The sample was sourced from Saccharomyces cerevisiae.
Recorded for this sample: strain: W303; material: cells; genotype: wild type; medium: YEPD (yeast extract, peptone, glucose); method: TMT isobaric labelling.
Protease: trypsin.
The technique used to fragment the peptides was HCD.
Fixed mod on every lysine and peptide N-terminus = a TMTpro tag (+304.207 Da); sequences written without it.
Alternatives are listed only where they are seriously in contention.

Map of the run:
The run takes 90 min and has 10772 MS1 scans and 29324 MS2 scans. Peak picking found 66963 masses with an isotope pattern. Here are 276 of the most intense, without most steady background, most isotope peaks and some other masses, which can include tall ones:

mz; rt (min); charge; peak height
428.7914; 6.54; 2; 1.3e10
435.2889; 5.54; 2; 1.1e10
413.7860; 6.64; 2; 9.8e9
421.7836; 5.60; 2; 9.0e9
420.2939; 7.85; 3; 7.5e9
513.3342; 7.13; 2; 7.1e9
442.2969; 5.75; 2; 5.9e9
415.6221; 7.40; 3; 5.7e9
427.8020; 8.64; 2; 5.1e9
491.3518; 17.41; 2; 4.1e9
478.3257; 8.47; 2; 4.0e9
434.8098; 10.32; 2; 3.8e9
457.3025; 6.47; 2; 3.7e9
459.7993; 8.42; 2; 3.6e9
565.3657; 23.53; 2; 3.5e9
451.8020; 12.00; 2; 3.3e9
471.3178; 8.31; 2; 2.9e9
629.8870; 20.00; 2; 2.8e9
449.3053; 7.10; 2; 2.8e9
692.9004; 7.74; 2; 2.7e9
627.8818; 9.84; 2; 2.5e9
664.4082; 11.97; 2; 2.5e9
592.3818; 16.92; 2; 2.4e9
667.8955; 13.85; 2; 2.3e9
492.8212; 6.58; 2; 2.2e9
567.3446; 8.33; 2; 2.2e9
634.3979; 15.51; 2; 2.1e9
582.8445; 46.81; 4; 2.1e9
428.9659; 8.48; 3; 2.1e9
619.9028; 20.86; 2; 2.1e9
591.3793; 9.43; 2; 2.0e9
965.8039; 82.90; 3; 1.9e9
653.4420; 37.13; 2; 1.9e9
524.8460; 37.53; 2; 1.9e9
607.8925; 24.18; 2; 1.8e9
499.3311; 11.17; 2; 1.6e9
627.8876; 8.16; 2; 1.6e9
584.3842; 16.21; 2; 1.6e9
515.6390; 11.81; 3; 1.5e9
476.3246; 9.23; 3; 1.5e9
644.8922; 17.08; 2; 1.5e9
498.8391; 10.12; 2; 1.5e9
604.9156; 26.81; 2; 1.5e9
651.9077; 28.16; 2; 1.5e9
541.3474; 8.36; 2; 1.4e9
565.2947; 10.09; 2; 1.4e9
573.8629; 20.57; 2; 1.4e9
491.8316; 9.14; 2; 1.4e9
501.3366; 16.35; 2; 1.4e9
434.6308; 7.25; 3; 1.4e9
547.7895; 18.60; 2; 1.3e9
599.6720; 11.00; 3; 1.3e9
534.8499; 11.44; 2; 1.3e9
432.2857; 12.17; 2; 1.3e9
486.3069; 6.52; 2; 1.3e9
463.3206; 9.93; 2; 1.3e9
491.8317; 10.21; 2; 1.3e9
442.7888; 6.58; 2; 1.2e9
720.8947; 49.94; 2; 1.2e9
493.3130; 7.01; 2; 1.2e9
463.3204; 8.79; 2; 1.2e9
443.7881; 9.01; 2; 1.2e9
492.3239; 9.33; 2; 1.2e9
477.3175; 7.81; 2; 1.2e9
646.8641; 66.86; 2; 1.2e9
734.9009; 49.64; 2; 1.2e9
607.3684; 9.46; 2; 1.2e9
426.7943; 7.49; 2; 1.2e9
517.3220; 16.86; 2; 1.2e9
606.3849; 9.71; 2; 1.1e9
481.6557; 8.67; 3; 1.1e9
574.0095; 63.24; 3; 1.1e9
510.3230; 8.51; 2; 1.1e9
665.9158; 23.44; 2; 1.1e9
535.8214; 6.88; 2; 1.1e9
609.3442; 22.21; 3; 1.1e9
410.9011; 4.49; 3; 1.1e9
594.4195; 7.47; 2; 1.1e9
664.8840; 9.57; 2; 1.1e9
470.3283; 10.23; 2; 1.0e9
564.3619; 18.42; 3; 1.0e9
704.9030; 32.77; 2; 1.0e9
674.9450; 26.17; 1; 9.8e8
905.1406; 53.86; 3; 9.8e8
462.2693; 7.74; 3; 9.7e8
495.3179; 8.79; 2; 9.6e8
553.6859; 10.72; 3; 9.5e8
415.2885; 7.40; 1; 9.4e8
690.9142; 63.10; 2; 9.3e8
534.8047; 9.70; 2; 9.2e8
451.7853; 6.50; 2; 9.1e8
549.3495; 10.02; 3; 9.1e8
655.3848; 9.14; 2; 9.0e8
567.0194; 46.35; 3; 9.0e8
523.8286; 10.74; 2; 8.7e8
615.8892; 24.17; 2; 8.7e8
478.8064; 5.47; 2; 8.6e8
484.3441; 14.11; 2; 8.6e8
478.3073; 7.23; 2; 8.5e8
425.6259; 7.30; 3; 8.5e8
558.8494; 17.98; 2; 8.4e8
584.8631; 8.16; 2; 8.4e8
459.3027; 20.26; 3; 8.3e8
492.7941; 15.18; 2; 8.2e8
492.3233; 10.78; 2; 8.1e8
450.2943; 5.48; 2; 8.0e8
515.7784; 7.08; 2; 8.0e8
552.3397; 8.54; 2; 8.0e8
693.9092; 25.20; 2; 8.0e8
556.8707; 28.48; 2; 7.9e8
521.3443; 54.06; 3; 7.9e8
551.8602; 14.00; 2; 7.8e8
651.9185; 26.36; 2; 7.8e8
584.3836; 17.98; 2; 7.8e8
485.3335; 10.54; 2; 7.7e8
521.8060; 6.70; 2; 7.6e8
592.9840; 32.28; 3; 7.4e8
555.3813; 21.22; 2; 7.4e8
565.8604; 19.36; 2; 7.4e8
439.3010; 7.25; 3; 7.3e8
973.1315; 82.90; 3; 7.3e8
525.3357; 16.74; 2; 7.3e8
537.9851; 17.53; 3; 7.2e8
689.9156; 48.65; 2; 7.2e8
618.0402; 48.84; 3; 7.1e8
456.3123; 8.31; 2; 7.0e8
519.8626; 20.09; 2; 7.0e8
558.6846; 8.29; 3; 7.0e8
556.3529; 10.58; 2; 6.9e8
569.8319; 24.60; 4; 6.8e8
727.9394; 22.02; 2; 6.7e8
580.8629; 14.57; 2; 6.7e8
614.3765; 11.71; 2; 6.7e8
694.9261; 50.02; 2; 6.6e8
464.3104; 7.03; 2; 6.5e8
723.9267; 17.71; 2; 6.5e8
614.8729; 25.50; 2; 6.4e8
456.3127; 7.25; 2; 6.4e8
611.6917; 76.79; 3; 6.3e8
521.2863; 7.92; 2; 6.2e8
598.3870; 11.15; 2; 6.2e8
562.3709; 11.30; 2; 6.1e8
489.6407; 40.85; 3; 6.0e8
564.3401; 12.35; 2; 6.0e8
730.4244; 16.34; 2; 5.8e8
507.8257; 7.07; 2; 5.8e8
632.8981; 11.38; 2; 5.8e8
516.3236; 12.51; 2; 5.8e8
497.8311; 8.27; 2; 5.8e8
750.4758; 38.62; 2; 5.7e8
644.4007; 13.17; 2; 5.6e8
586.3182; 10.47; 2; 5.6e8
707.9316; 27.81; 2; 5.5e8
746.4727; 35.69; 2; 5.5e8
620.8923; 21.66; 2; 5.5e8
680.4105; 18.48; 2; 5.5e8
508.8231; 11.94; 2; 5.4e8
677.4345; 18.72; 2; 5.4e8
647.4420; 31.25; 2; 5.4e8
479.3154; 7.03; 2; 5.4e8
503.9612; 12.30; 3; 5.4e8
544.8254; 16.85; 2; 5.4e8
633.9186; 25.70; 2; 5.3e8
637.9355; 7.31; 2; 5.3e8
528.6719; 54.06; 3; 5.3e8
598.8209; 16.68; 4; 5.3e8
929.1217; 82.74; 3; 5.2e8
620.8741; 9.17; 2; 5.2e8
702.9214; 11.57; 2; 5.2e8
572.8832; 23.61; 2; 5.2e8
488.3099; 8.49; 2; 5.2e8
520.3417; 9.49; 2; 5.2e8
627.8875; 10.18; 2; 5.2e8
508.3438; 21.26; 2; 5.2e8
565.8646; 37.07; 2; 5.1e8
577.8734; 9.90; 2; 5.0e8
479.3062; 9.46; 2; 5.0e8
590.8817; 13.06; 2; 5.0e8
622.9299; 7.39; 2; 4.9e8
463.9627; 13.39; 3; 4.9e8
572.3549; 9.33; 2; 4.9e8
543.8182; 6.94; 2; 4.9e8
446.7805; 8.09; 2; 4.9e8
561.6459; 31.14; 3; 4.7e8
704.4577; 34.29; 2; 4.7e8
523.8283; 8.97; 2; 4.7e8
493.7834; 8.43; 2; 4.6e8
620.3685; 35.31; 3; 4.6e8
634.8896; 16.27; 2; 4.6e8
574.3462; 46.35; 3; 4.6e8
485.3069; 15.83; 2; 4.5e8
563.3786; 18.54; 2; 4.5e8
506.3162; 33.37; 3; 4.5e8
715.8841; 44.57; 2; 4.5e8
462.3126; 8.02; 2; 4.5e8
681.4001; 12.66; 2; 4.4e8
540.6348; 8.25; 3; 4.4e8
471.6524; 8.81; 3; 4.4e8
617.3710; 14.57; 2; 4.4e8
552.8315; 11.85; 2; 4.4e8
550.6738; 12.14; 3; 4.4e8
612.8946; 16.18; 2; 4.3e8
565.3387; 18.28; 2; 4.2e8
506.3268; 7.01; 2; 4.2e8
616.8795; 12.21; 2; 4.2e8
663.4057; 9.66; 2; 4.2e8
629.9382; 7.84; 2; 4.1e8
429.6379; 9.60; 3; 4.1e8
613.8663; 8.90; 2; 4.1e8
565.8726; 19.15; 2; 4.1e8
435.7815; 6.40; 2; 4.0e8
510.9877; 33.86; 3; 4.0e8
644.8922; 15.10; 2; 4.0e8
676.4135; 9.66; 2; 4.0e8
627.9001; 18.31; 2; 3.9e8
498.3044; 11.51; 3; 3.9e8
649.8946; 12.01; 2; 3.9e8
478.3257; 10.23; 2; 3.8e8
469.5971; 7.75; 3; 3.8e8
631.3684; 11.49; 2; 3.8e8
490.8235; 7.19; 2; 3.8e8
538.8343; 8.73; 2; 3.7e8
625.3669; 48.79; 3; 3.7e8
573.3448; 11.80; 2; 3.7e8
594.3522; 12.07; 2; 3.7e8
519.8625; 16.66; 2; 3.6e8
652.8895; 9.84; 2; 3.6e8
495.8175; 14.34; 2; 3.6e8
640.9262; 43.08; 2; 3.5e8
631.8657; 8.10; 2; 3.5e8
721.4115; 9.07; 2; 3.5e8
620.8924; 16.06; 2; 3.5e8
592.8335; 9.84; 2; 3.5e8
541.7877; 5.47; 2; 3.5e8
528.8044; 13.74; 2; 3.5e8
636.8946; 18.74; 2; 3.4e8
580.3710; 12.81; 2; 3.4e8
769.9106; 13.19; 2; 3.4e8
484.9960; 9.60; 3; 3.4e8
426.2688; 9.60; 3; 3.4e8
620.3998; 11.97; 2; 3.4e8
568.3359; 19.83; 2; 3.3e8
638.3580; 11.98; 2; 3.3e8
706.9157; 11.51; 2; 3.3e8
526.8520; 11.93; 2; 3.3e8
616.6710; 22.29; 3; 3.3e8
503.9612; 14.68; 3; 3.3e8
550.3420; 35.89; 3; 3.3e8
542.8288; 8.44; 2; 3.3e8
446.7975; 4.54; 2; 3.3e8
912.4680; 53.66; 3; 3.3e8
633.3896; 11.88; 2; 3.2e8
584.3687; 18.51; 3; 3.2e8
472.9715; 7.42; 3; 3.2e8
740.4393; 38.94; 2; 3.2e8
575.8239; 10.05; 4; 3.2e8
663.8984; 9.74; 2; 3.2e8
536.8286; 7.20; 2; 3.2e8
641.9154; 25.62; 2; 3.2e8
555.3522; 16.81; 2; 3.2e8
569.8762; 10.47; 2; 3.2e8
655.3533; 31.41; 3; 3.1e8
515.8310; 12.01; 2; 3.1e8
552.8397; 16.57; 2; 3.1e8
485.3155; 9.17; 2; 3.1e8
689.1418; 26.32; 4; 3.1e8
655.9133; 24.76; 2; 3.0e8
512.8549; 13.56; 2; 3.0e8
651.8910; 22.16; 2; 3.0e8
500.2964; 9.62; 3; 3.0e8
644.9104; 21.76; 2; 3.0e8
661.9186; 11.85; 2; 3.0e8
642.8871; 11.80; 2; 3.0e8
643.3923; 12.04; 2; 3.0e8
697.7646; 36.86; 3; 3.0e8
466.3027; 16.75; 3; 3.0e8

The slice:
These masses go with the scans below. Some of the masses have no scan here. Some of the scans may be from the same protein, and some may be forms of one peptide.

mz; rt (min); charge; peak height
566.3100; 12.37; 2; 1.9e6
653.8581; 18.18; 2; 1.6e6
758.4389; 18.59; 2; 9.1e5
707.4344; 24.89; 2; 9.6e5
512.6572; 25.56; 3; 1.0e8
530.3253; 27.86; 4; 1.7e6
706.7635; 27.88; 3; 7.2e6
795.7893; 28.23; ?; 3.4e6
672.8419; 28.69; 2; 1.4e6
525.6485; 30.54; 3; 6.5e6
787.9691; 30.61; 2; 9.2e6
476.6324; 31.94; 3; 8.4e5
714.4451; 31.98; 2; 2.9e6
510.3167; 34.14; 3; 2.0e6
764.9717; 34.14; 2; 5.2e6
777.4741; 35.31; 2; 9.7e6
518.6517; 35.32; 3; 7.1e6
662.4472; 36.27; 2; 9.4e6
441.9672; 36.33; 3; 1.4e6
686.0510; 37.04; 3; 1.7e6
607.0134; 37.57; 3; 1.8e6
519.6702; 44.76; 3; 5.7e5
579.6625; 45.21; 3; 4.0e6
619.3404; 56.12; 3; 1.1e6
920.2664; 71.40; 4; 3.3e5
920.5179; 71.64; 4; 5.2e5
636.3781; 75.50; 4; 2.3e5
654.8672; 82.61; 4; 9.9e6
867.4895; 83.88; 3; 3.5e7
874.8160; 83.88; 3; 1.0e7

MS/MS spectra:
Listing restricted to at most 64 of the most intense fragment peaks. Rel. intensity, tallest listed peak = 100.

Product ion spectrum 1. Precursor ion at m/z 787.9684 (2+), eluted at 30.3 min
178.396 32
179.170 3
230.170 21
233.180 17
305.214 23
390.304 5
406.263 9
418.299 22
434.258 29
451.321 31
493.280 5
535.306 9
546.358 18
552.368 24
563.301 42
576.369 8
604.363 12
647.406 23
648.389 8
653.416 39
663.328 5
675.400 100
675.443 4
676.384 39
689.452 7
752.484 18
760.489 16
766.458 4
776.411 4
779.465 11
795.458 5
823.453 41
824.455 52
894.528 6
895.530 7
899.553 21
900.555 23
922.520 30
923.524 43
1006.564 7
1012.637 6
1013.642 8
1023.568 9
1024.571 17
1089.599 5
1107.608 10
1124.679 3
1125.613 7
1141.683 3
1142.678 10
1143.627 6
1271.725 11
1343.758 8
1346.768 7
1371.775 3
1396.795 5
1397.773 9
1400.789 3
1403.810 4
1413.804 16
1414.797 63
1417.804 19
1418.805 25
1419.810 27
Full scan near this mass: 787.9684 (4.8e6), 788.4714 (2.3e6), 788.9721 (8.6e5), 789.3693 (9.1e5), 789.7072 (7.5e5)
First choice: EEIFVTTK (0.99)
Peak identities: 305.214 -> cleaved tag; 406.263 -> a1; 434.258 -> b1; 451.321 -> y1; 535.306 -> a2; 552.368 -> y2; 563.301 -> b2; 648.389 -> a3; 653.416 -> y3; 676.384 -> b3; 752.484 -> y4; 795.458 -> a4; 823.453 -> b4; 894.528 -> a5; 899.553 -> y5; 900.555 -> y5 isotope; 922.520 -> b5; 1012.637 -> y6; 1023.568 -> b6; 1141.683 -> y7

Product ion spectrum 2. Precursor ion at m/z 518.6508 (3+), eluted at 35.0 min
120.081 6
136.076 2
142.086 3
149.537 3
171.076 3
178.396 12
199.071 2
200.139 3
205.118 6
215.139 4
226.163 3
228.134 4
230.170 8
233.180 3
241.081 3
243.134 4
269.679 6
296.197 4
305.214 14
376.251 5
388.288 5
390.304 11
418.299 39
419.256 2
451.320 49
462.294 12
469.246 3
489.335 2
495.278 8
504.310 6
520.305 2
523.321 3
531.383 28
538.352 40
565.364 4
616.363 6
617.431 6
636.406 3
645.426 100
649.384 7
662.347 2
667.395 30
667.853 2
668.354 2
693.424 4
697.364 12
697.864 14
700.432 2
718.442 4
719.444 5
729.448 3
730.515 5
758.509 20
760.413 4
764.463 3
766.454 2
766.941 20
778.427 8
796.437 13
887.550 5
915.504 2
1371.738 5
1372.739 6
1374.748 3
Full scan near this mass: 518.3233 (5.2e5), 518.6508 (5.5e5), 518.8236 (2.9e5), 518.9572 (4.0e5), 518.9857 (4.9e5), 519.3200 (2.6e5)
First choice: ILNIEESK (0.99)
Peak identities: 200.139 -> int(LN-CO); 215.139 -> int(IE-CO); 226.163 -> y1²⁺; 228.134 -> int(LN); 243.134 -> int(IE); 269.679 -> y2²⁺; 305.214 -> cleaved tag; 390.304 -> a1; 418.299 -> b1; 451.320 -> y1; 531.383 -> b2; 538.352 -> y2; 617.431 -> a3; 645.426 -> b3; 649.384 -> y3-H2O; 667.395 -> y3; 730.515 -> a4; 758.509 -> b4; 778.427 -> y4-H2O; 796.437 -> y4; 887.550 -> b5

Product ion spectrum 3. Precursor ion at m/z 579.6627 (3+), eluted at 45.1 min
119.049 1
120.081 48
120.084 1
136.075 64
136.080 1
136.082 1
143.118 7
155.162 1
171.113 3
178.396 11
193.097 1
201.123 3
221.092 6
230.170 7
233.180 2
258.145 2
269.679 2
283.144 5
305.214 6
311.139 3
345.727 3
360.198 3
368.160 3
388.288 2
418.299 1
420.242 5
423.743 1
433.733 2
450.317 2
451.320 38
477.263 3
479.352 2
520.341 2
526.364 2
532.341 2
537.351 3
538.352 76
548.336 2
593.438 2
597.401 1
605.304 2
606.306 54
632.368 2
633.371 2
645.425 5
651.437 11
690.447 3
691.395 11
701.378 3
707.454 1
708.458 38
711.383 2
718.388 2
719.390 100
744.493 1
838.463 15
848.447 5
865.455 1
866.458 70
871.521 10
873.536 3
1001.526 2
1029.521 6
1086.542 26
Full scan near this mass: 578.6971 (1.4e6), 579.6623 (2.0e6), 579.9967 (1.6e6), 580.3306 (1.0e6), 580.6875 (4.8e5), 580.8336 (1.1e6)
First choice: DGELFYGLSK (0.99)
Peak identities: 120.081 -> immonium F; 136.075 -> immonium Y; 143.118 -> int(GL-CO); 171.113 -> int(GL); 193.097 -> int(YG-CO); 201.123 -> int(LS); 221.092 -> int(YG); 258.145 -> int(GLS); 269.679 -> y2²⁺; 283.144 -> int(FY-CO); 305.214 -> cleaved tag; 311.139 -> int(FY); 345.727 -> y4-H2O²⁺; 368.160 -> int(FYG); 420.242 -> b1; 451.320 -> y1; 477.263 -> b2; 520.341 -> y2-H2O; 538.352 -> y2; 606.306 -> b3; 651.437 -> y3; 690.447 -> y4-H2O; 691.395 -> a4; 701.378 -> b4-H2O; 708.458 -> y4; 719.390 -> b4; 838.463 -> a5; 848.447 -> b5-H2O; 866.458 -> b5; 871.521 -> y5; 1001.526 -> a6; 1029.521 -> b6; 1086.542 -> b7

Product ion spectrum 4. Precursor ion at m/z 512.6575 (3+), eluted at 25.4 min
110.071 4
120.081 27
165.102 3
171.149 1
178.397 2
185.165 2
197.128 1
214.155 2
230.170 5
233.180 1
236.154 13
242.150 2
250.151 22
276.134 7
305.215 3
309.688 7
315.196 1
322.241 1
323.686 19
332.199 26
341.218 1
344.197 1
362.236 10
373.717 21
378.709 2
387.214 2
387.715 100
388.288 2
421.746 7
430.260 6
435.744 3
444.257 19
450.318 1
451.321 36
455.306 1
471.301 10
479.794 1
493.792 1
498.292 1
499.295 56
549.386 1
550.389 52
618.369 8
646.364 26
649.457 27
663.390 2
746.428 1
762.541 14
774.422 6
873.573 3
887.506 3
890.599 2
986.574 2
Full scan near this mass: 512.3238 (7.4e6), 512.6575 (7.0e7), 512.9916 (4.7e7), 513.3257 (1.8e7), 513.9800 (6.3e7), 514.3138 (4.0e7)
First choice: GHFQLVVK (0.99)
Peak identities: 110.071 -> immonium H; 120.081 -> immonium F; 214.155 -> int(QL-CO); 242.150 -> int(QL); 250.151 -> b2²⁺; 276.134 -> int(FQ); 305.215 -> cleaved tag; 323.686 -> b3²⁺; 341.218 -> int(QLV); 362.236 -> b1; 378.709 -> b4-H2O²⁺; 387.715 -> b4²⁺; 435.744 -> b5-NH3²⁺; 444.257 -> b5²⁺; 451.321 -> y1; 471.301 -> a2; 493.792 -> b6²⁺; 499.295 -> b2; 550.389 -> y2; 618.369 -> a3; 646.364 -> b3; 649.457 -> y3; 746.428 -> a4; 762.541 -> y4; 774.422 -> b4; 873.573 -> y5-NH3; 887.506 -> b5; 890.599 -> y5; 986.574 -> b6

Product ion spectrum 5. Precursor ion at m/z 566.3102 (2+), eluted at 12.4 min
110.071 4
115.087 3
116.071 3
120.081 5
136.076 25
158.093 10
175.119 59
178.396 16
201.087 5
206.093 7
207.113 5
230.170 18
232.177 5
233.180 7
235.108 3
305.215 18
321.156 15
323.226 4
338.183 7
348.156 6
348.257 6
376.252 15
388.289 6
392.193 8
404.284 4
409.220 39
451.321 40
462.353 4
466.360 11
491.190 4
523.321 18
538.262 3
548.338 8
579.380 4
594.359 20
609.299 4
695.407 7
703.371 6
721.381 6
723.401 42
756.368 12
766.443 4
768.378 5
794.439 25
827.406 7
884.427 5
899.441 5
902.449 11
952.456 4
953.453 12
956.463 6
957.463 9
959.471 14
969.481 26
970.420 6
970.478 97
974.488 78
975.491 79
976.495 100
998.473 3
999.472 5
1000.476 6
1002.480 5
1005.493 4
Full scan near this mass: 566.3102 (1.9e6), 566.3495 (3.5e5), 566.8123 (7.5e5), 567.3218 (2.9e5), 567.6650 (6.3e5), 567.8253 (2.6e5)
First choice: AFAEAYR (0.99)
Peak identities: 120.081 -> immonium F; 136.076 -> immonium Y; 158.093 -> y1-NH3; 175.119 -> y1; 305.215 -> cleaved tag; 321.156 -> y2-NH3; 338.183 -> y2; 348.156 -> int(FAE); 348.257 -> a1; 376.252 -> b1; 392.193 -> y3-NH3; 409.220 -> y3; 523.321 -> b2; 538.262 -> y4; 594.359 -> b3; 609.299 -> y5; 695.407 -> a4; 723.401 -> b4; 756.368 -> y6; 766.443 -> a5; 794.439 -> b5

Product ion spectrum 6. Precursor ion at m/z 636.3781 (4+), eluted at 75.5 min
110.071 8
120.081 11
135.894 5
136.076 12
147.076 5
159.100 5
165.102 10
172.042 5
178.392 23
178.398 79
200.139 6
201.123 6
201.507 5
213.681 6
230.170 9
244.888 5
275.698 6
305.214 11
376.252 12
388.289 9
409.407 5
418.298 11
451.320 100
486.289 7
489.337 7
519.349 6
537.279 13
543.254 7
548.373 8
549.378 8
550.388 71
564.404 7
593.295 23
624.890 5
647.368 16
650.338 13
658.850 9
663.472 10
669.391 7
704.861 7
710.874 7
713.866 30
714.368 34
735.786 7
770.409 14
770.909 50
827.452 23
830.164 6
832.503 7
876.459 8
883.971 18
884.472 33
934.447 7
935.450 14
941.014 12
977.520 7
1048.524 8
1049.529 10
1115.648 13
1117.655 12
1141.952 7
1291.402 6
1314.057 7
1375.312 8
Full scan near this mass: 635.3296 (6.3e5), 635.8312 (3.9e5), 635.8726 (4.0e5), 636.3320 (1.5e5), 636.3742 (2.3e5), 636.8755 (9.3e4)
First choice: LNN[Deamidated]GTNEHIQLLNLLVK (0.90) or LN[Deamidated]NGTNEHIQLLNLLVK (0.10)
The peaks do not settle the modification site.
Peak identities (best match): 110.071 -> immonium H; 275.698 -> y2²⁺; 305.214 -> cleaved tag; 418.298 -> b1; 451.320 -> y1; 550.388 -> y2; 593.295 -> b8²⁺; 647.368 -> b3; 663.472 -> y3; 704.861 -> b10-H2O²⁺; 713.866 -> b10²⁺; 714.368 -> b10²⁺ isotope; 770.409 -> b11²⁺; 883.971 -> b13²⁺; 884.472 -> b13²⁺ isotope; 1048.524 -> b7; 1049.529 -> b7 isotope

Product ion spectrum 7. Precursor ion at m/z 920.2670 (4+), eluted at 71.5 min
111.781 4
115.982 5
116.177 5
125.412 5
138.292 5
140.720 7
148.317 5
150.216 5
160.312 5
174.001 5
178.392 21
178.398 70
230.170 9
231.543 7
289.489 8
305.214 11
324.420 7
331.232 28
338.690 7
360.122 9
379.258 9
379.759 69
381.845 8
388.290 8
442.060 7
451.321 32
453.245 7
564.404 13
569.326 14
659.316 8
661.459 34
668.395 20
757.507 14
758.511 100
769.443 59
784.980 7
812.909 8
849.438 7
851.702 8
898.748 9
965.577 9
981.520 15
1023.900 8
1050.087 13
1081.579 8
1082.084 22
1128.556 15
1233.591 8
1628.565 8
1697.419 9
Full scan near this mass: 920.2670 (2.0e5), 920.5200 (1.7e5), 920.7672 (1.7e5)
First choice: TYVTPDM[Oxidation]VNFELKPYVNANVPPLK (0.90)
Peak identities: 305.214 -> cleaved tag; 331.232 -> y3²⁺; 360.122 -> int(PDM[Oxidation]); 379.759 -> y4²⁺; 451.321 -> y1; 564.404 -> y2; 569.326 -> b2; 659.316 -> int(PYVNAN); 661.459 -> y3; 668.395 -> b3; 758.511 -> y4; 769.443 -> b4; 981.520 -> b6; 1082.084 -> b13²⁺; 1128.556 -> b7

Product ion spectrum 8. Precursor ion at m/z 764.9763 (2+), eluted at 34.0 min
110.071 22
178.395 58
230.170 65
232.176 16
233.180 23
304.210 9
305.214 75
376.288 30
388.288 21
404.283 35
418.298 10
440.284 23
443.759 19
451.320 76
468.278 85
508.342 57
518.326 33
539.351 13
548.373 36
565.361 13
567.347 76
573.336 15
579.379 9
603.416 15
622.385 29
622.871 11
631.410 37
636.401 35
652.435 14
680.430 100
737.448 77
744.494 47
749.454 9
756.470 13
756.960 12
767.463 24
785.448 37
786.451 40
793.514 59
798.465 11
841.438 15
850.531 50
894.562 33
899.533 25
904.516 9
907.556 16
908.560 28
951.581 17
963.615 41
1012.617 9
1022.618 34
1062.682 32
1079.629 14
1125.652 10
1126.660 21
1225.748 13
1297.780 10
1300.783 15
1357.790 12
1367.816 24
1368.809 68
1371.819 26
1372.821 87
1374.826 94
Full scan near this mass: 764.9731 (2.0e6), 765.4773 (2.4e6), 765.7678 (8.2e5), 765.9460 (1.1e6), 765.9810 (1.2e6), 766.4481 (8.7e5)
First choice: VNLLYGNK (0.90)
Peak identities: 305.214 -> cleaved tag; 376.288 -> a1; 404.283 -> b1; 451.320 -> y1; 518.326 -> b2; 565.361 -> y2; 603.416 -> a3; 622.385 -> y3; 631.410 -> b3; 744.494 -> b4; 785.448 -> y4; 907.556 -> b5; 1125.652 -> y7
Probable co-eluting peptide: YVLITGAGK/2 at m/z 765.48, with 508.342 -> y2; 567.347 -> b2; 579.379 -> y3; 636.401 -> y4; 680.430 -> b3; 737.448 -> y5; 793.514 -> b4; 850.531 -> y6; 894.562 -> b5; 951.581 -> b6; 963.615 -> y7; 1022.618 -> b7; 1062.682 -> y8

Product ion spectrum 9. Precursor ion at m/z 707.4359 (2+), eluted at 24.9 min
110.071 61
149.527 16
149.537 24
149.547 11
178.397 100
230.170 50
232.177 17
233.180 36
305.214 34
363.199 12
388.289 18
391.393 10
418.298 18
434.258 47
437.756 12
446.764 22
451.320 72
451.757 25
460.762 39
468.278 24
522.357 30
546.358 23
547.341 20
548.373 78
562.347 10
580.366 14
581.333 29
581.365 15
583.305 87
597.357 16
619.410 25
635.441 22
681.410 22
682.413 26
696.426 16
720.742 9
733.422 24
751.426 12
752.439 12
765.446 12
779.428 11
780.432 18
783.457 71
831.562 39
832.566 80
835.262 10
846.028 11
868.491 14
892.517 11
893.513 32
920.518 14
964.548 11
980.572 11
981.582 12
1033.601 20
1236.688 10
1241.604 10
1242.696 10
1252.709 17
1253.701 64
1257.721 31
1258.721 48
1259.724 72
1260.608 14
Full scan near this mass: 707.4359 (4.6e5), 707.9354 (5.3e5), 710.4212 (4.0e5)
First choice: YDPVLAK (0.95)
Peak identities: 305.214 -> cleaved tag; 451.320 -> y1; 468.278 -> b1; 522.357 -> y2; 583.305 -> b2; 635.441 -> y3; 779.428 -> b4; 831.562 -> y5; 892.517 -> b5

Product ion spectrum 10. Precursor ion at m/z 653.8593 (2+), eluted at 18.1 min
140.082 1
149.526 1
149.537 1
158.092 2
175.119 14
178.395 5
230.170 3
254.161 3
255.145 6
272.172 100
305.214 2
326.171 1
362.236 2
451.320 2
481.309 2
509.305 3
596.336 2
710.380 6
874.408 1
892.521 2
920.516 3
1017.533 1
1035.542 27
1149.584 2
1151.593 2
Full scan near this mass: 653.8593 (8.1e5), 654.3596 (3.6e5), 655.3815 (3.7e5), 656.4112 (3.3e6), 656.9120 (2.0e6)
First choice: GFSGGPLDPR (0.99)
Peak identities: 158.092 -> y1-NH3; 175.119 -> y1; 254.161 -> y2-H2O; 255.145 -> y2-NH3; 272.172 -> y2; 305.214 -> cleaved tag; 326.171 -> int(PLD); 362.236 -> b1; 481.309 -> a2; 509.305 -> b2; 596.336 -> b3; 710.380 -> b5; 892.521 -> a7; 920.516 -> b7; 1017.533 -> b8-H2O; 1035.542 -> b8

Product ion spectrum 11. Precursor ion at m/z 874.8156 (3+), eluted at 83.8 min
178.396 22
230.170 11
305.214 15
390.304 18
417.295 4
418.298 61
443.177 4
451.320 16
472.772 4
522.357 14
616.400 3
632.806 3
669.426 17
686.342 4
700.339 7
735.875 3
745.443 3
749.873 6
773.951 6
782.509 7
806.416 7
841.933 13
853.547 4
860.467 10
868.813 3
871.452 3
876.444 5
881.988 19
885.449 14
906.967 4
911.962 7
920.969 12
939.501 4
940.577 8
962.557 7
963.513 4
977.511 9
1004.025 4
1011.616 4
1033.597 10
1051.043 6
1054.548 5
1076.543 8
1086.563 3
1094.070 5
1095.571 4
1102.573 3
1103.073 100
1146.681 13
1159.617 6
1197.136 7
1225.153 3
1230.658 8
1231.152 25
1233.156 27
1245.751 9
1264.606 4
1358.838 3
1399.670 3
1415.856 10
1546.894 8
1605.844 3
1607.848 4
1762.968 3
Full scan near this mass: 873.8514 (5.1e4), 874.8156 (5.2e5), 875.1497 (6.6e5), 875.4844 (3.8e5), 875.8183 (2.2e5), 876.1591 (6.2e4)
First choice: unknown

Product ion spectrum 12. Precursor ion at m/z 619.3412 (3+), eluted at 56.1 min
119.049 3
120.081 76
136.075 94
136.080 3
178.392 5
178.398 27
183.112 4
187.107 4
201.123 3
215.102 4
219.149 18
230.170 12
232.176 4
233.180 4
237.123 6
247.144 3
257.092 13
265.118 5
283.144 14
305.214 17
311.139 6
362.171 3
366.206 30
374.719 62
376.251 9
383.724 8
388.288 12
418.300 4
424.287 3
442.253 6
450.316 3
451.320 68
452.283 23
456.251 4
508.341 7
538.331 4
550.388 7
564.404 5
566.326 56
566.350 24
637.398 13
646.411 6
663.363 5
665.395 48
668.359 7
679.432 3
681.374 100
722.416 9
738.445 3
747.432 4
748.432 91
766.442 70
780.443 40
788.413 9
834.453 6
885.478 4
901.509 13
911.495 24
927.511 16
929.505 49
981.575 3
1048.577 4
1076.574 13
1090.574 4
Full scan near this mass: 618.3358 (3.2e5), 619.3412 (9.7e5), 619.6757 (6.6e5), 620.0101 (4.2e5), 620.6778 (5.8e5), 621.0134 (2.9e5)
First choice: FNVTYFVDDK (0.99)
Peak identities: 120.081 -> immonium F; 136.075 -> immonium Y; 183.112 -> int(VT-H2O); 187.107 -> int(VD-CO); 201.123 -> int(VT); 215.102 -> int(VD); 219.149 -> int(FV-CO); 237.123 -> int(TY-CO); 247.144 -> int(FV); 265.118 -> int(TY); 283.144 -> int(YF-CO); 305.214 -> cleaved tag; 311.139 -> int(YF); 362.171 -> int(FVD); 424.287 -> a1; 451.320 -> y1; 452.283 -> b1; 538.331 -> a2; 566.326 -> b2; 566.350 -> y2; 637.398 -> a3; 663.363 -> y3-H2O; 665.395 -> b3; 681.374 -> y3; 738.445 -> a4; 748.432 -> b4-H2O; 766.442 -> b4; 780.443 -> y4; 901.509 -> a5; 911.495 -> b5-H2O; 927.511 -> y5; 929.505 -> b5; 1048.577 -> a6; 1076.574 -> b6; 1090.574 -> y6

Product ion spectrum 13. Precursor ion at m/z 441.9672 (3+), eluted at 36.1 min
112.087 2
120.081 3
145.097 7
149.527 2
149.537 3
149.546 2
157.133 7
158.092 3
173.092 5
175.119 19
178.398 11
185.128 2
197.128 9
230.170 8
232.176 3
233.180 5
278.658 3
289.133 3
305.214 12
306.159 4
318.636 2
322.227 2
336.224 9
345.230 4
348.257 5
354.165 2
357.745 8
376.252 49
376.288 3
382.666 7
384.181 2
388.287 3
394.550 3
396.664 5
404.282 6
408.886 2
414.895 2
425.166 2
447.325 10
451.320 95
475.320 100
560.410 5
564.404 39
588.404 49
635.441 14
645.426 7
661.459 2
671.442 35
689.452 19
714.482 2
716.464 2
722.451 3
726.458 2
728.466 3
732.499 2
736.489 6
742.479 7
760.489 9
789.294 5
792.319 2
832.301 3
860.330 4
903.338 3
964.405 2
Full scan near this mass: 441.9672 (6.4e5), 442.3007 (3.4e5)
First choice: AVLTALK (0.99)
Peak identities: 145.097 -> int(TA-CO); 157.133 -> int(AL-CO); 173.092 -> int(TA); 185.128 -> int(AL); 305.214 -> cleaved tag; 348.257 -> a1; 376.252 -> b1; 447.325 -> a2; 451.320 -> y1; 475.320 -> b2; 560.410 -> a3; 564.404 -> y2; 588.404 -> b3; 635.441 -> y3; 661.459 -> a4; 671.442 -> b4-H2O; 689.452 -> b4; 732.499 -> a5; 736.489 -> y4; 742.479 -> b5-H2O; 760.489 -> b5

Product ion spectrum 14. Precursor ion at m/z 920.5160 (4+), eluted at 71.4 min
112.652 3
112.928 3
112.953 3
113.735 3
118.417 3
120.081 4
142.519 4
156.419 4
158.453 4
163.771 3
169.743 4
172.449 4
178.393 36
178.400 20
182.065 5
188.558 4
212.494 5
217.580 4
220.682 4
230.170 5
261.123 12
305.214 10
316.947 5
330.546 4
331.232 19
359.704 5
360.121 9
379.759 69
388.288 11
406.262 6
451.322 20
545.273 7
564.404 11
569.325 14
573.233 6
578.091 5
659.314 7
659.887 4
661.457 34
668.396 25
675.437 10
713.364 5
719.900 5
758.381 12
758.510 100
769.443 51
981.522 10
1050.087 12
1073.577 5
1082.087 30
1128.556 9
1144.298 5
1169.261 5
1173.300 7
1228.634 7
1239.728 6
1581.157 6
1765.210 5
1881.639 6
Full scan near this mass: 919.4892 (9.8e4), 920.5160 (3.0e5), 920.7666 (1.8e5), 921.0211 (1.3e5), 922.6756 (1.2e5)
First choice: TYVTPDM[Oxidation]VNFELKPYVNANVPPLK picked at isotope +1 (0.70) or TYVTPDM[Oxidation]VNFELKPYVNAN[Deamidated]VPPLK (0.10) or TYVTPDM[Oxidation]VNFELKPYVN[Deamidated]ANVPPLK (0.05)
A deamidated peptide is hard to tell from a heavier isotope of the unmodified one.
Peak identities (best match): 120.081 -> immonium F; 261.123 -> int(PY); 305.214 -> cleaved tag; 331.232 -> y3²⁺; 360.121 -> int(PDM[Oxidation]); 379.759 -> y4²⁺; 406.262 -> b1; 451.322 -> y1; 545.273 -> int(PYVNA); 564.404 -> y2; 569.325 -> b2; 573.233 -> int(PDM[Oxidation]VN); 659.314 -> int(PYVNAN); 661.457 -> y3; 668.396 -> b3; 675.437 -> int(ELK); 758.510 -> y4; 769.443 -> b4; 981.522 -> b6; 1073.577 -> b13-NH3²⁺; 1082.087 -> b13²⁺; 1128.556 -> b7

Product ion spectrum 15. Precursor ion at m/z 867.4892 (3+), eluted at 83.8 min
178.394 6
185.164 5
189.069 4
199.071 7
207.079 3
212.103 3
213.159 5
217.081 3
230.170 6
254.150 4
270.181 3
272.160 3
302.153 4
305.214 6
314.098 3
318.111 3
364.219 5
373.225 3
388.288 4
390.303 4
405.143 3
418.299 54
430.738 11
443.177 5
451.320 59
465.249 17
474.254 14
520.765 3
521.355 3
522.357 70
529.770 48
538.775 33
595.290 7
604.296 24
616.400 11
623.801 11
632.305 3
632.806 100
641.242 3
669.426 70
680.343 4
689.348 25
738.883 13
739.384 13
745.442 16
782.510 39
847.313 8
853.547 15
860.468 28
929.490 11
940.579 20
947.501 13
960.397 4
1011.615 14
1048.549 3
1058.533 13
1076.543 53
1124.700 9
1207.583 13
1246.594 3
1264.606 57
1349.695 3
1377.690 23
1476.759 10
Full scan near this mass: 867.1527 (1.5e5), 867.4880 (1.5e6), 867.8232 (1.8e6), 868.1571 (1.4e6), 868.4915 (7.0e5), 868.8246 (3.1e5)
First choice: LPTEDSEMGLVLASALFAK (0.99)
Peak identities: 185.164 -> int(LV-CO); 189.069 -> int(MG); 199.071 -> int(SE-H2O); 213.159 -> int(LV); 217.081 -> int(SE); 254.150 -> int(LAS-H2O); 270.181 -> int(GLV); 272.160 -> int(LAS); 302.153 -> int(MGL); 305.214 -> cleaved tag; 318.111 -> int(EMG); 390.303 -> a1; 405.143 -> int(SEMG); 418.299 -> b1; 443.177 -> int(PTED); 451.320 -> y1; 522.357 -> y2; 616.400 -> b3; 669.426 -> y3; 745.442 -> b4; 782.510 -> y4; 853.547 -> y5; 860.468 -> b5; 929.490 -> b6-H2O; 940.579 -> y6; 947.501 -> b6; 1011.615 -> y7; 1048.549 -> a7; 1058.533 -> b7-H2O; 1076.543 -> b7; 1124.700 -> y8; 1207.583 -> b8; 1246.594 -> b9-H2O; 1264.606 -> b9; 1349.695 -> a10; 1377.690 -> b10; 1476.759 -> b11

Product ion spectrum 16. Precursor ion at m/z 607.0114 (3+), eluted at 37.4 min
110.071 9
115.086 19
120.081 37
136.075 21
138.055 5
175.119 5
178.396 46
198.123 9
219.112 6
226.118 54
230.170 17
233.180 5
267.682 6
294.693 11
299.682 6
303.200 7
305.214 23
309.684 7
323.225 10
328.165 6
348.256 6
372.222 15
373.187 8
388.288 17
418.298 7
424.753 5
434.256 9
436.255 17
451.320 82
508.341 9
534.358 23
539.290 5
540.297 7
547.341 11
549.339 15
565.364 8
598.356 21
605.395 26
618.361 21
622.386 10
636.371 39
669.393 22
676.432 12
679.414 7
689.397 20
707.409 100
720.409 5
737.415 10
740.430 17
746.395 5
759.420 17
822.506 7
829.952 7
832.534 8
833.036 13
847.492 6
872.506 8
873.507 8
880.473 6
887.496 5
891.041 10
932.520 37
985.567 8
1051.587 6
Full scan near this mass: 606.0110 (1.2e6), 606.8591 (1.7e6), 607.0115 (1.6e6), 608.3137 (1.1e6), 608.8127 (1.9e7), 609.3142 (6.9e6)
First choice: MLSAPQFAAM[Oxidation]K (0.99)
Peak identities: 120.081 -> immonium F; 198.123 -> int(PQ-CO); 219.112 -> int(FA); 226.118 -> int(PQ); 267.682 -> y2-CH4SO²⁺; 299.682 -> y2²⁺; 305.214 -> cleaved tag; 373.187 -> int(PQF); 436.255 -> b1; 451.320 -> y1; 534.358 -> y2-CH4SO; 549.339 -> b2; 598.356 -> y2; 605.395 -> y3-CH4SO; 618.361 -> b3-H2O; 636.371 -> b3; 669.393 -> y3; 676.432 -> y4-CH4SO; 679.414 -> a4; 689.397 -> b4-H2O; 707.409 -> b4; 740.430 -> y4; 887.496 -> y5; 932.520 -> b6

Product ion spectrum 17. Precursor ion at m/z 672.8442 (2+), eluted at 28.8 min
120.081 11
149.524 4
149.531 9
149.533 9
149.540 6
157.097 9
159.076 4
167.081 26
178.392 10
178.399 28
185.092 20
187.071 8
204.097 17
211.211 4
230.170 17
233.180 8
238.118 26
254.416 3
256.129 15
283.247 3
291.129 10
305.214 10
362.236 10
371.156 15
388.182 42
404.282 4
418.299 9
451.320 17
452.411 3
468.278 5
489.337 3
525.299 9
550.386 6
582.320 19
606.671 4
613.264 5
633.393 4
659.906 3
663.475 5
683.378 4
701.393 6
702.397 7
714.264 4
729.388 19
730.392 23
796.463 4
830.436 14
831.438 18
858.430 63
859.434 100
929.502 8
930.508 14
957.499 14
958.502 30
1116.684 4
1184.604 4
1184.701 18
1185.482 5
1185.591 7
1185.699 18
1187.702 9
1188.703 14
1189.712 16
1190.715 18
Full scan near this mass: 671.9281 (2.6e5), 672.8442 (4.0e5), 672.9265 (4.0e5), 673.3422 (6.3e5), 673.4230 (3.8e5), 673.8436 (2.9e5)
First choice: GYGFEVPSAN (0.99)
Peak identities: 120.081 -> immonium F; 187.071 -> y2-NH3; 204.097 -> y2; 238.118 -> int(PSA-H2O); 256.129 -> int(PSA); 291.129 -> y3; 305.214 -> cleaved tag; 362.236 -> b1; 371.156 -> y4-NH3; 388.182 -> y4; 525.299 -> b2; 582.320 -> b3; 701.393 -> a4; 729.388 -> b4; 830.436 -> a5; 858.430 -> b5; 929.502 -> a6; 957.499 -> b6

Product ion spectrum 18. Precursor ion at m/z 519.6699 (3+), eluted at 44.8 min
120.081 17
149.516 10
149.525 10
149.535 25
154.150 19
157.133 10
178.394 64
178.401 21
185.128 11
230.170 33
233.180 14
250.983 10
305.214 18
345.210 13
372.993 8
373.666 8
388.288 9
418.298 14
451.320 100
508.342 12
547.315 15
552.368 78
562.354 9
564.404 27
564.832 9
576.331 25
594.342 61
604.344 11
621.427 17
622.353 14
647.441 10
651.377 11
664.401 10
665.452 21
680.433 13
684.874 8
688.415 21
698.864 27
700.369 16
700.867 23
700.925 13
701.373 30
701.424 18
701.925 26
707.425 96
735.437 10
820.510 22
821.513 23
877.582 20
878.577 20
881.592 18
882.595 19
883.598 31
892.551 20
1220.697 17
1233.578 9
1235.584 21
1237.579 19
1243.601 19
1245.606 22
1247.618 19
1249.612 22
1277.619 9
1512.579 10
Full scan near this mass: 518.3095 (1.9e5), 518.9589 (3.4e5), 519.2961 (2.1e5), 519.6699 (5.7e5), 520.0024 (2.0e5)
First choice: TSTILALTK picked at isotope +1 (0.99)
Peak identities: 305.214 -> cleaved tag; 451.320 -> y1; 552.368 -> y2; 576.331 -> b3-H2O; 594.342 -> b3; 647.441 -> y3-H2O; 665.452 -> y3; 707.425 -> b4; 820.510 -> b5; 821.513 -> b5 isotope

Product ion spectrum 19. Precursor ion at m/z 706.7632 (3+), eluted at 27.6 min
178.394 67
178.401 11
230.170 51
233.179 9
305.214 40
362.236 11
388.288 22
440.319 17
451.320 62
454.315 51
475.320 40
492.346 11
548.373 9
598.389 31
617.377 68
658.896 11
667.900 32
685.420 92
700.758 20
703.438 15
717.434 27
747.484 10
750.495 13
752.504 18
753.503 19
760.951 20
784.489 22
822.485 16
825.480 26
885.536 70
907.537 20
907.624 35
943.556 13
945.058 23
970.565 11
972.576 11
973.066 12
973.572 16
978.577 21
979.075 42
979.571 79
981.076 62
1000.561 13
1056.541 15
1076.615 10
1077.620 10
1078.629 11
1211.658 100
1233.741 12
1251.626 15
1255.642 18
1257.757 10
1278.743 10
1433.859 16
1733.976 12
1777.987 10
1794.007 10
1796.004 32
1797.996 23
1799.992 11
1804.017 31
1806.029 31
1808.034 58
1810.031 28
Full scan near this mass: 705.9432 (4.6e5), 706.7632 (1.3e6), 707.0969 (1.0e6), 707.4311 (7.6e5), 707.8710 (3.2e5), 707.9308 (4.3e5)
First choice: GLKPNDTVSFK (0.99)
Peak identities: 305.214 -> cleaved tag; 362.236 -> b1; 451.320 -> y1; 454.315 -> b3²⁺; 475.320 -> b2; 598.389 -> y2; 617.377 -> b6²⁺; 658.896 -> b7-H2O²⁺; 667.900 -> b7²⁺; 685.420 -> y3; 700.758 -> parent-H2O³⁺; 717.434 -> b8²⁺; 760.951 -> b9²⁺; 784.489 -> y4; 822.485 -> y9²⁺; 825.480 -> b10-H2O²⁺; 885.536 -> y5; 907.624 -> b3; 1000.561 -> y6; 1211.658 -> y8; 1233.741 -> b6; 1433.859 -> b8

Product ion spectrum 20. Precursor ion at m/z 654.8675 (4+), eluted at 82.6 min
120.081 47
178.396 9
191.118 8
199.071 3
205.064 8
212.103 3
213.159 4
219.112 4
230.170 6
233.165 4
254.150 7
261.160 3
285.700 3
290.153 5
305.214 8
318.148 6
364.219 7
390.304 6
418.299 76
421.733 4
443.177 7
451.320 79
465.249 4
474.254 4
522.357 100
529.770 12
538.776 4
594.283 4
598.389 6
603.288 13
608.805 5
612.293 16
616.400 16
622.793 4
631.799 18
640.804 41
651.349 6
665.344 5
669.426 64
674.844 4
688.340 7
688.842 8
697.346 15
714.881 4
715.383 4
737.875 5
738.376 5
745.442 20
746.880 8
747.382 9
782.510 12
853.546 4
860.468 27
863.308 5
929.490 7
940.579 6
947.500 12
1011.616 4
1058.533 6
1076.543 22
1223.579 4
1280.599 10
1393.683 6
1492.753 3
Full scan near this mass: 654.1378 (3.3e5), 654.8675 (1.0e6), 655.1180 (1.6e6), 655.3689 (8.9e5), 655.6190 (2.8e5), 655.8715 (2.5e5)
Compared with scan 15, the neutral mass is about 16.00 Da heavier. The peaks in common include scan 15's b7, y1, y2, y3, y4, y5, y6 and y7. Shifted by that mass: scan 15's b8 to 1223.579, b9 to 1280.599, b10 to 1393.683, b11 to 1492.753.
First choice: LPTEDSEM[Oxidation]GLVLASALFAK (0.99)
Peak identities: 120.081 -> immonium F; 191.118 -> int(FA-CO); 205.064 -> int(M[Oxidation]G); 213.159 -> int(LV); 219.112 -> int(FA); 233.165 -> int(LF-CO); 261.160 -> int(LF); 305.214 -> cleaved tag; 318.148 -> int(M[Oxidation]GL); 390.304 -> a1; 418.299 -> b1; 443.177 -> int(PTED); 451.320 -> y1; 522.357 -> y2; 598.389 -> b3-H2O; 616.400 -> b3; 669.426 -> y3; 745.442 -> b4; 782.510 -> y4; 853.546 -> y5; 860.468 -> b5; 929.490 -> b6-H2O; 940.579 -> y6; 947.500 -> b6; 1011.616 -> y7; 1058.533 -> b7-H2O; 1076.543 -> b7; 1223.579 -> b8; 1280.599 -> b9; 1393.683 -> b10; 1492.753 -> b11

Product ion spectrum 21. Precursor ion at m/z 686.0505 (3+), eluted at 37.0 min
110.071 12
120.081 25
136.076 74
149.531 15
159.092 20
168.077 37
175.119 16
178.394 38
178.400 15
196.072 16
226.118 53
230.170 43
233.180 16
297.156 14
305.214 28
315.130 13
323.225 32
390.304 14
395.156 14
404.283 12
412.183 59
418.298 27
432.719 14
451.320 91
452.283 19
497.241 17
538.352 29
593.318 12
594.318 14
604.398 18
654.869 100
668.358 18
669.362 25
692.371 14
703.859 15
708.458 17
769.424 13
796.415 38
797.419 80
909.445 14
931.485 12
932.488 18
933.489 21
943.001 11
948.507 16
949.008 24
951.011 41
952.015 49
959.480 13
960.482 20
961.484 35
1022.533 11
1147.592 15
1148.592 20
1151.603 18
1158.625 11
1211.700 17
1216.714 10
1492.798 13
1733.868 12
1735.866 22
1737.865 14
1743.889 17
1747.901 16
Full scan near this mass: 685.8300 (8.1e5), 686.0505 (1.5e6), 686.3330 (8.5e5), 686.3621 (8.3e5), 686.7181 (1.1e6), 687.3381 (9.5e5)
Relative to scan 3, this peptide measures about 319.16 Da heavier. Recurring here: that scan's y1, y2 and y4.
First choice: YRDGELFYGLSK (0.90)
Peak identities: 120.081 -> immonium F; 136.076 -> immonium Y; 305.214 -> cleaved tag; 451.320 -> y1; 538.352 -> y2; 593.318 -> b7²⁺; 708.458 -> y4

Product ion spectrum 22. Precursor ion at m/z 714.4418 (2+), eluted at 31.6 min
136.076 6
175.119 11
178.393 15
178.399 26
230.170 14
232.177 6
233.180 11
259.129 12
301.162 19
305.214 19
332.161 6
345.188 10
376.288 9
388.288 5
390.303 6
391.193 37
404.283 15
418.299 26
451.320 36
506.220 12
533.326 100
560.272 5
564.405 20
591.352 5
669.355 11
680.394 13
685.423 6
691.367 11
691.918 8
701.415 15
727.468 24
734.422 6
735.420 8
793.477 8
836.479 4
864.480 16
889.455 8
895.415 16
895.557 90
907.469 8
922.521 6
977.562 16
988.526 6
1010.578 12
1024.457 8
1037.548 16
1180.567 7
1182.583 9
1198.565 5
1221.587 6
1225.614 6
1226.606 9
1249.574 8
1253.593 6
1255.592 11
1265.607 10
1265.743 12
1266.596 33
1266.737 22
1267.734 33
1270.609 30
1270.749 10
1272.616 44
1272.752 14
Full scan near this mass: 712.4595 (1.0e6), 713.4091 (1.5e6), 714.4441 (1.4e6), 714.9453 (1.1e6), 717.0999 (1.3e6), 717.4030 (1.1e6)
First choice: LDPAYIK (0.95)
Peak identities: 136.076 -> immonium Y; 305.214 -> cleaved tag; 332.161 -> int(PAY); 390.303 -> a1; 418.299 -> b1; 451.320 -> y1; 533.326 -> b2; 564.405 -> y2; 701.415 -> b4; 727.468 -> y3; 836.479 -> a5; 864.480 -> b5; 895.557 -> y5; 977.562 -> b6; 1010.578 -> y6

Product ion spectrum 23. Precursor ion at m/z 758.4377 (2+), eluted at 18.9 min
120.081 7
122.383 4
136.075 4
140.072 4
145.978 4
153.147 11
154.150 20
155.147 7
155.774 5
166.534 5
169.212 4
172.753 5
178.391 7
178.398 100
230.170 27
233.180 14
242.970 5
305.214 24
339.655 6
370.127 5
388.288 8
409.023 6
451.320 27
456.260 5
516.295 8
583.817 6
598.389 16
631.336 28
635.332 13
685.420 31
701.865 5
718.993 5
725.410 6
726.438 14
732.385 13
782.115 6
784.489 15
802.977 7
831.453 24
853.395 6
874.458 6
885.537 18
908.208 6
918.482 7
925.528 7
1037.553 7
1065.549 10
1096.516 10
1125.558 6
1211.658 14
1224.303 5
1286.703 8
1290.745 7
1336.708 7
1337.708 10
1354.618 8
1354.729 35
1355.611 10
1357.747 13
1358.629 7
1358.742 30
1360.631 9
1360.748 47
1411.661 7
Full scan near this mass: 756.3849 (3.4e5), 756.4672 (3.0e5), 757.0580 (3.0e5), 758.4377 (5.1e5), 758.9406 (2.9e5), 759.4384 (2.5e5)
Compared with scan 19, this peptide measures about 602.41 Da lighter. The peaks in common include that scan's y1, y2, y3, y4 and y5. Shifted by that mass: scan 19's b6 to 631.336 (b3 here), b8 to 831.453 (b5 here).
First choice: PNDTVSFK (0.98)
Peak identities: 120.081 -> immonium F; 305.214 -> cleaved tag; 451.320 -> y1; 598.389 -> y2; 631.336 -> b3; 685.420 -> y3; 732.385 -> b4; 784.489 -> y4; 831.453 -> b5; 885.537 -> y5; 918.482 -> b6; 1037.553 -> a7; 1065.549 -> b7

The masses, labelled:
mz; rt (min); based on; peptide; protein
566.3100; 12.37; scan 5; AFAEAYR; PAM16
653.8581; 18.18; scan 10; GFSGGPLDPR; MRPL27
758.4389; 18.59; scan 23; PNDTVSFK; MCR1
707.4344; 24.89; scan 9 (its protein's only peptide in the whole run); YDPVLAK; RPA190 (rests on one peptide)
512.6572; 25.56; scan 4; GHFQLVVK; MCR1
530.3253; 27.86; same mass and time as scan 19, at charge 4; GLKPNDTVSFK; MCR1
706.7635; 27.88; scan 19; GLKPNDTVSFK; MCR1
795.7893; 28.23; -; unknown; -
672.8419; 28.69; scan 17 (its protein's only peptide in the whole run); GYGFEVPSAN; COX17 (rests on one peptide)
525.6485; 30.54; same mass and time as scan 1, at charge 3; EEIFVTTK; GCY1
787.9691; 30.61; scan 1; EEIFVTTK; GCY1
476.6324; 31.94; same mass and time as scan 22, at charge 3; LDPAYIK; GCY1
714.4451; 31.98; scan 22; LDPAYIK; GCY1
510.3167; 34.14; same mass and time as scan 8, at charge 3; VNLLYGNK; MCR1
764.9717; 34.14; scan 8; VNLLYGNK; MCR1
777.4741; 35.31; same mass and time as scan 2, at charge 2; ILNIEESK; PAM16
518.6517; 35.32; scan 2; ILNIEESK; PAM16
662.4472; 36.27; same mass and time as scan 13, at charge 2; AVLTALK; GCY1
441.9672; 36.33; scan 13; AVLTALK; GCY1
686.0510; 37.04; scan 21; YRDGELFYGLSK; MRPL27
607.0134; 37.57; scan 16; MLSAPQFAAM[Oxidation]K; SER3 (or a close relative)
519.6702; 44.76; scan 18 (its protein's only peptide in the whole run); TSTILALTK picked at isotope +1; RFC2 (rests on one peptide)
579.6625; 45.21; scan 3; DGELFYGLSK; MRPL27
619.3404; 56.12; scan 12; FNVTYFVDDK; MCR1
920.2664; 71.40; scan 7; TYVTPDM[Oxidation]VNFELKPYVNANVPPLK; MRPL27
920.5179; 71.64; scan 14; TYVTPDM[Oxidation]VNFELKPYVNANVPPLK picked at isotope +1 (uncertain); MRPL27
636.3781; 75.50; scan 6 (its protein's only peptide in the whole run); LNN[Deamidated]GTNEHIQLLNLLVK (site uncertain); RFC2 (rests on one peptide)
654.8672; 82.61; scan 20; LPTEDSEM[Oxidation]GLVLASALFAK; MCR1
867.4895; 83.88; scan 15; LPTEDSEMGLVLASALFAK; MCR1
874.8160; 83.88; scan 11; unknown; -

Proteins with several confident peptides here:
- Scans 1, 13 and 22: 3 peptides of Glycerol 2-dehydrogenase (NADP(+)) (GCY1, P14065). These scans cover residues 38-44, 74-81 and 117-123 of its 312 residues.
- Scans 2 and 5: 2 peptides of Mitochondrial import inner membrane translocase subunit TIM16 (PAM16, P42949). These scans cover residues 20-26 and 61-68 of its 149 residues.
- Scans 3, 7, 10, 14 and 21: 4 peptides of Large ribosomal subunit protein mL41 (MRPL27, P36526). These scans cover residues 24-35, 79-102 and 107-116 of its 146 residues.
- Scans 4, 8, 12, 15, 19, 20 and 23: 6 peptides of NADH-cytochrome b5 reductase 2 (MCR1, P36060). These scans cover residues 75-93, 116-123, 136-146, 191-198 and 220-229 of its 302 residues.
- Scans 6 and 18: 2 peptides of Replication factor C subunit 2 (RFC2, P40348). These scans cover residues 72-80 and 333-349 of its 353 residues.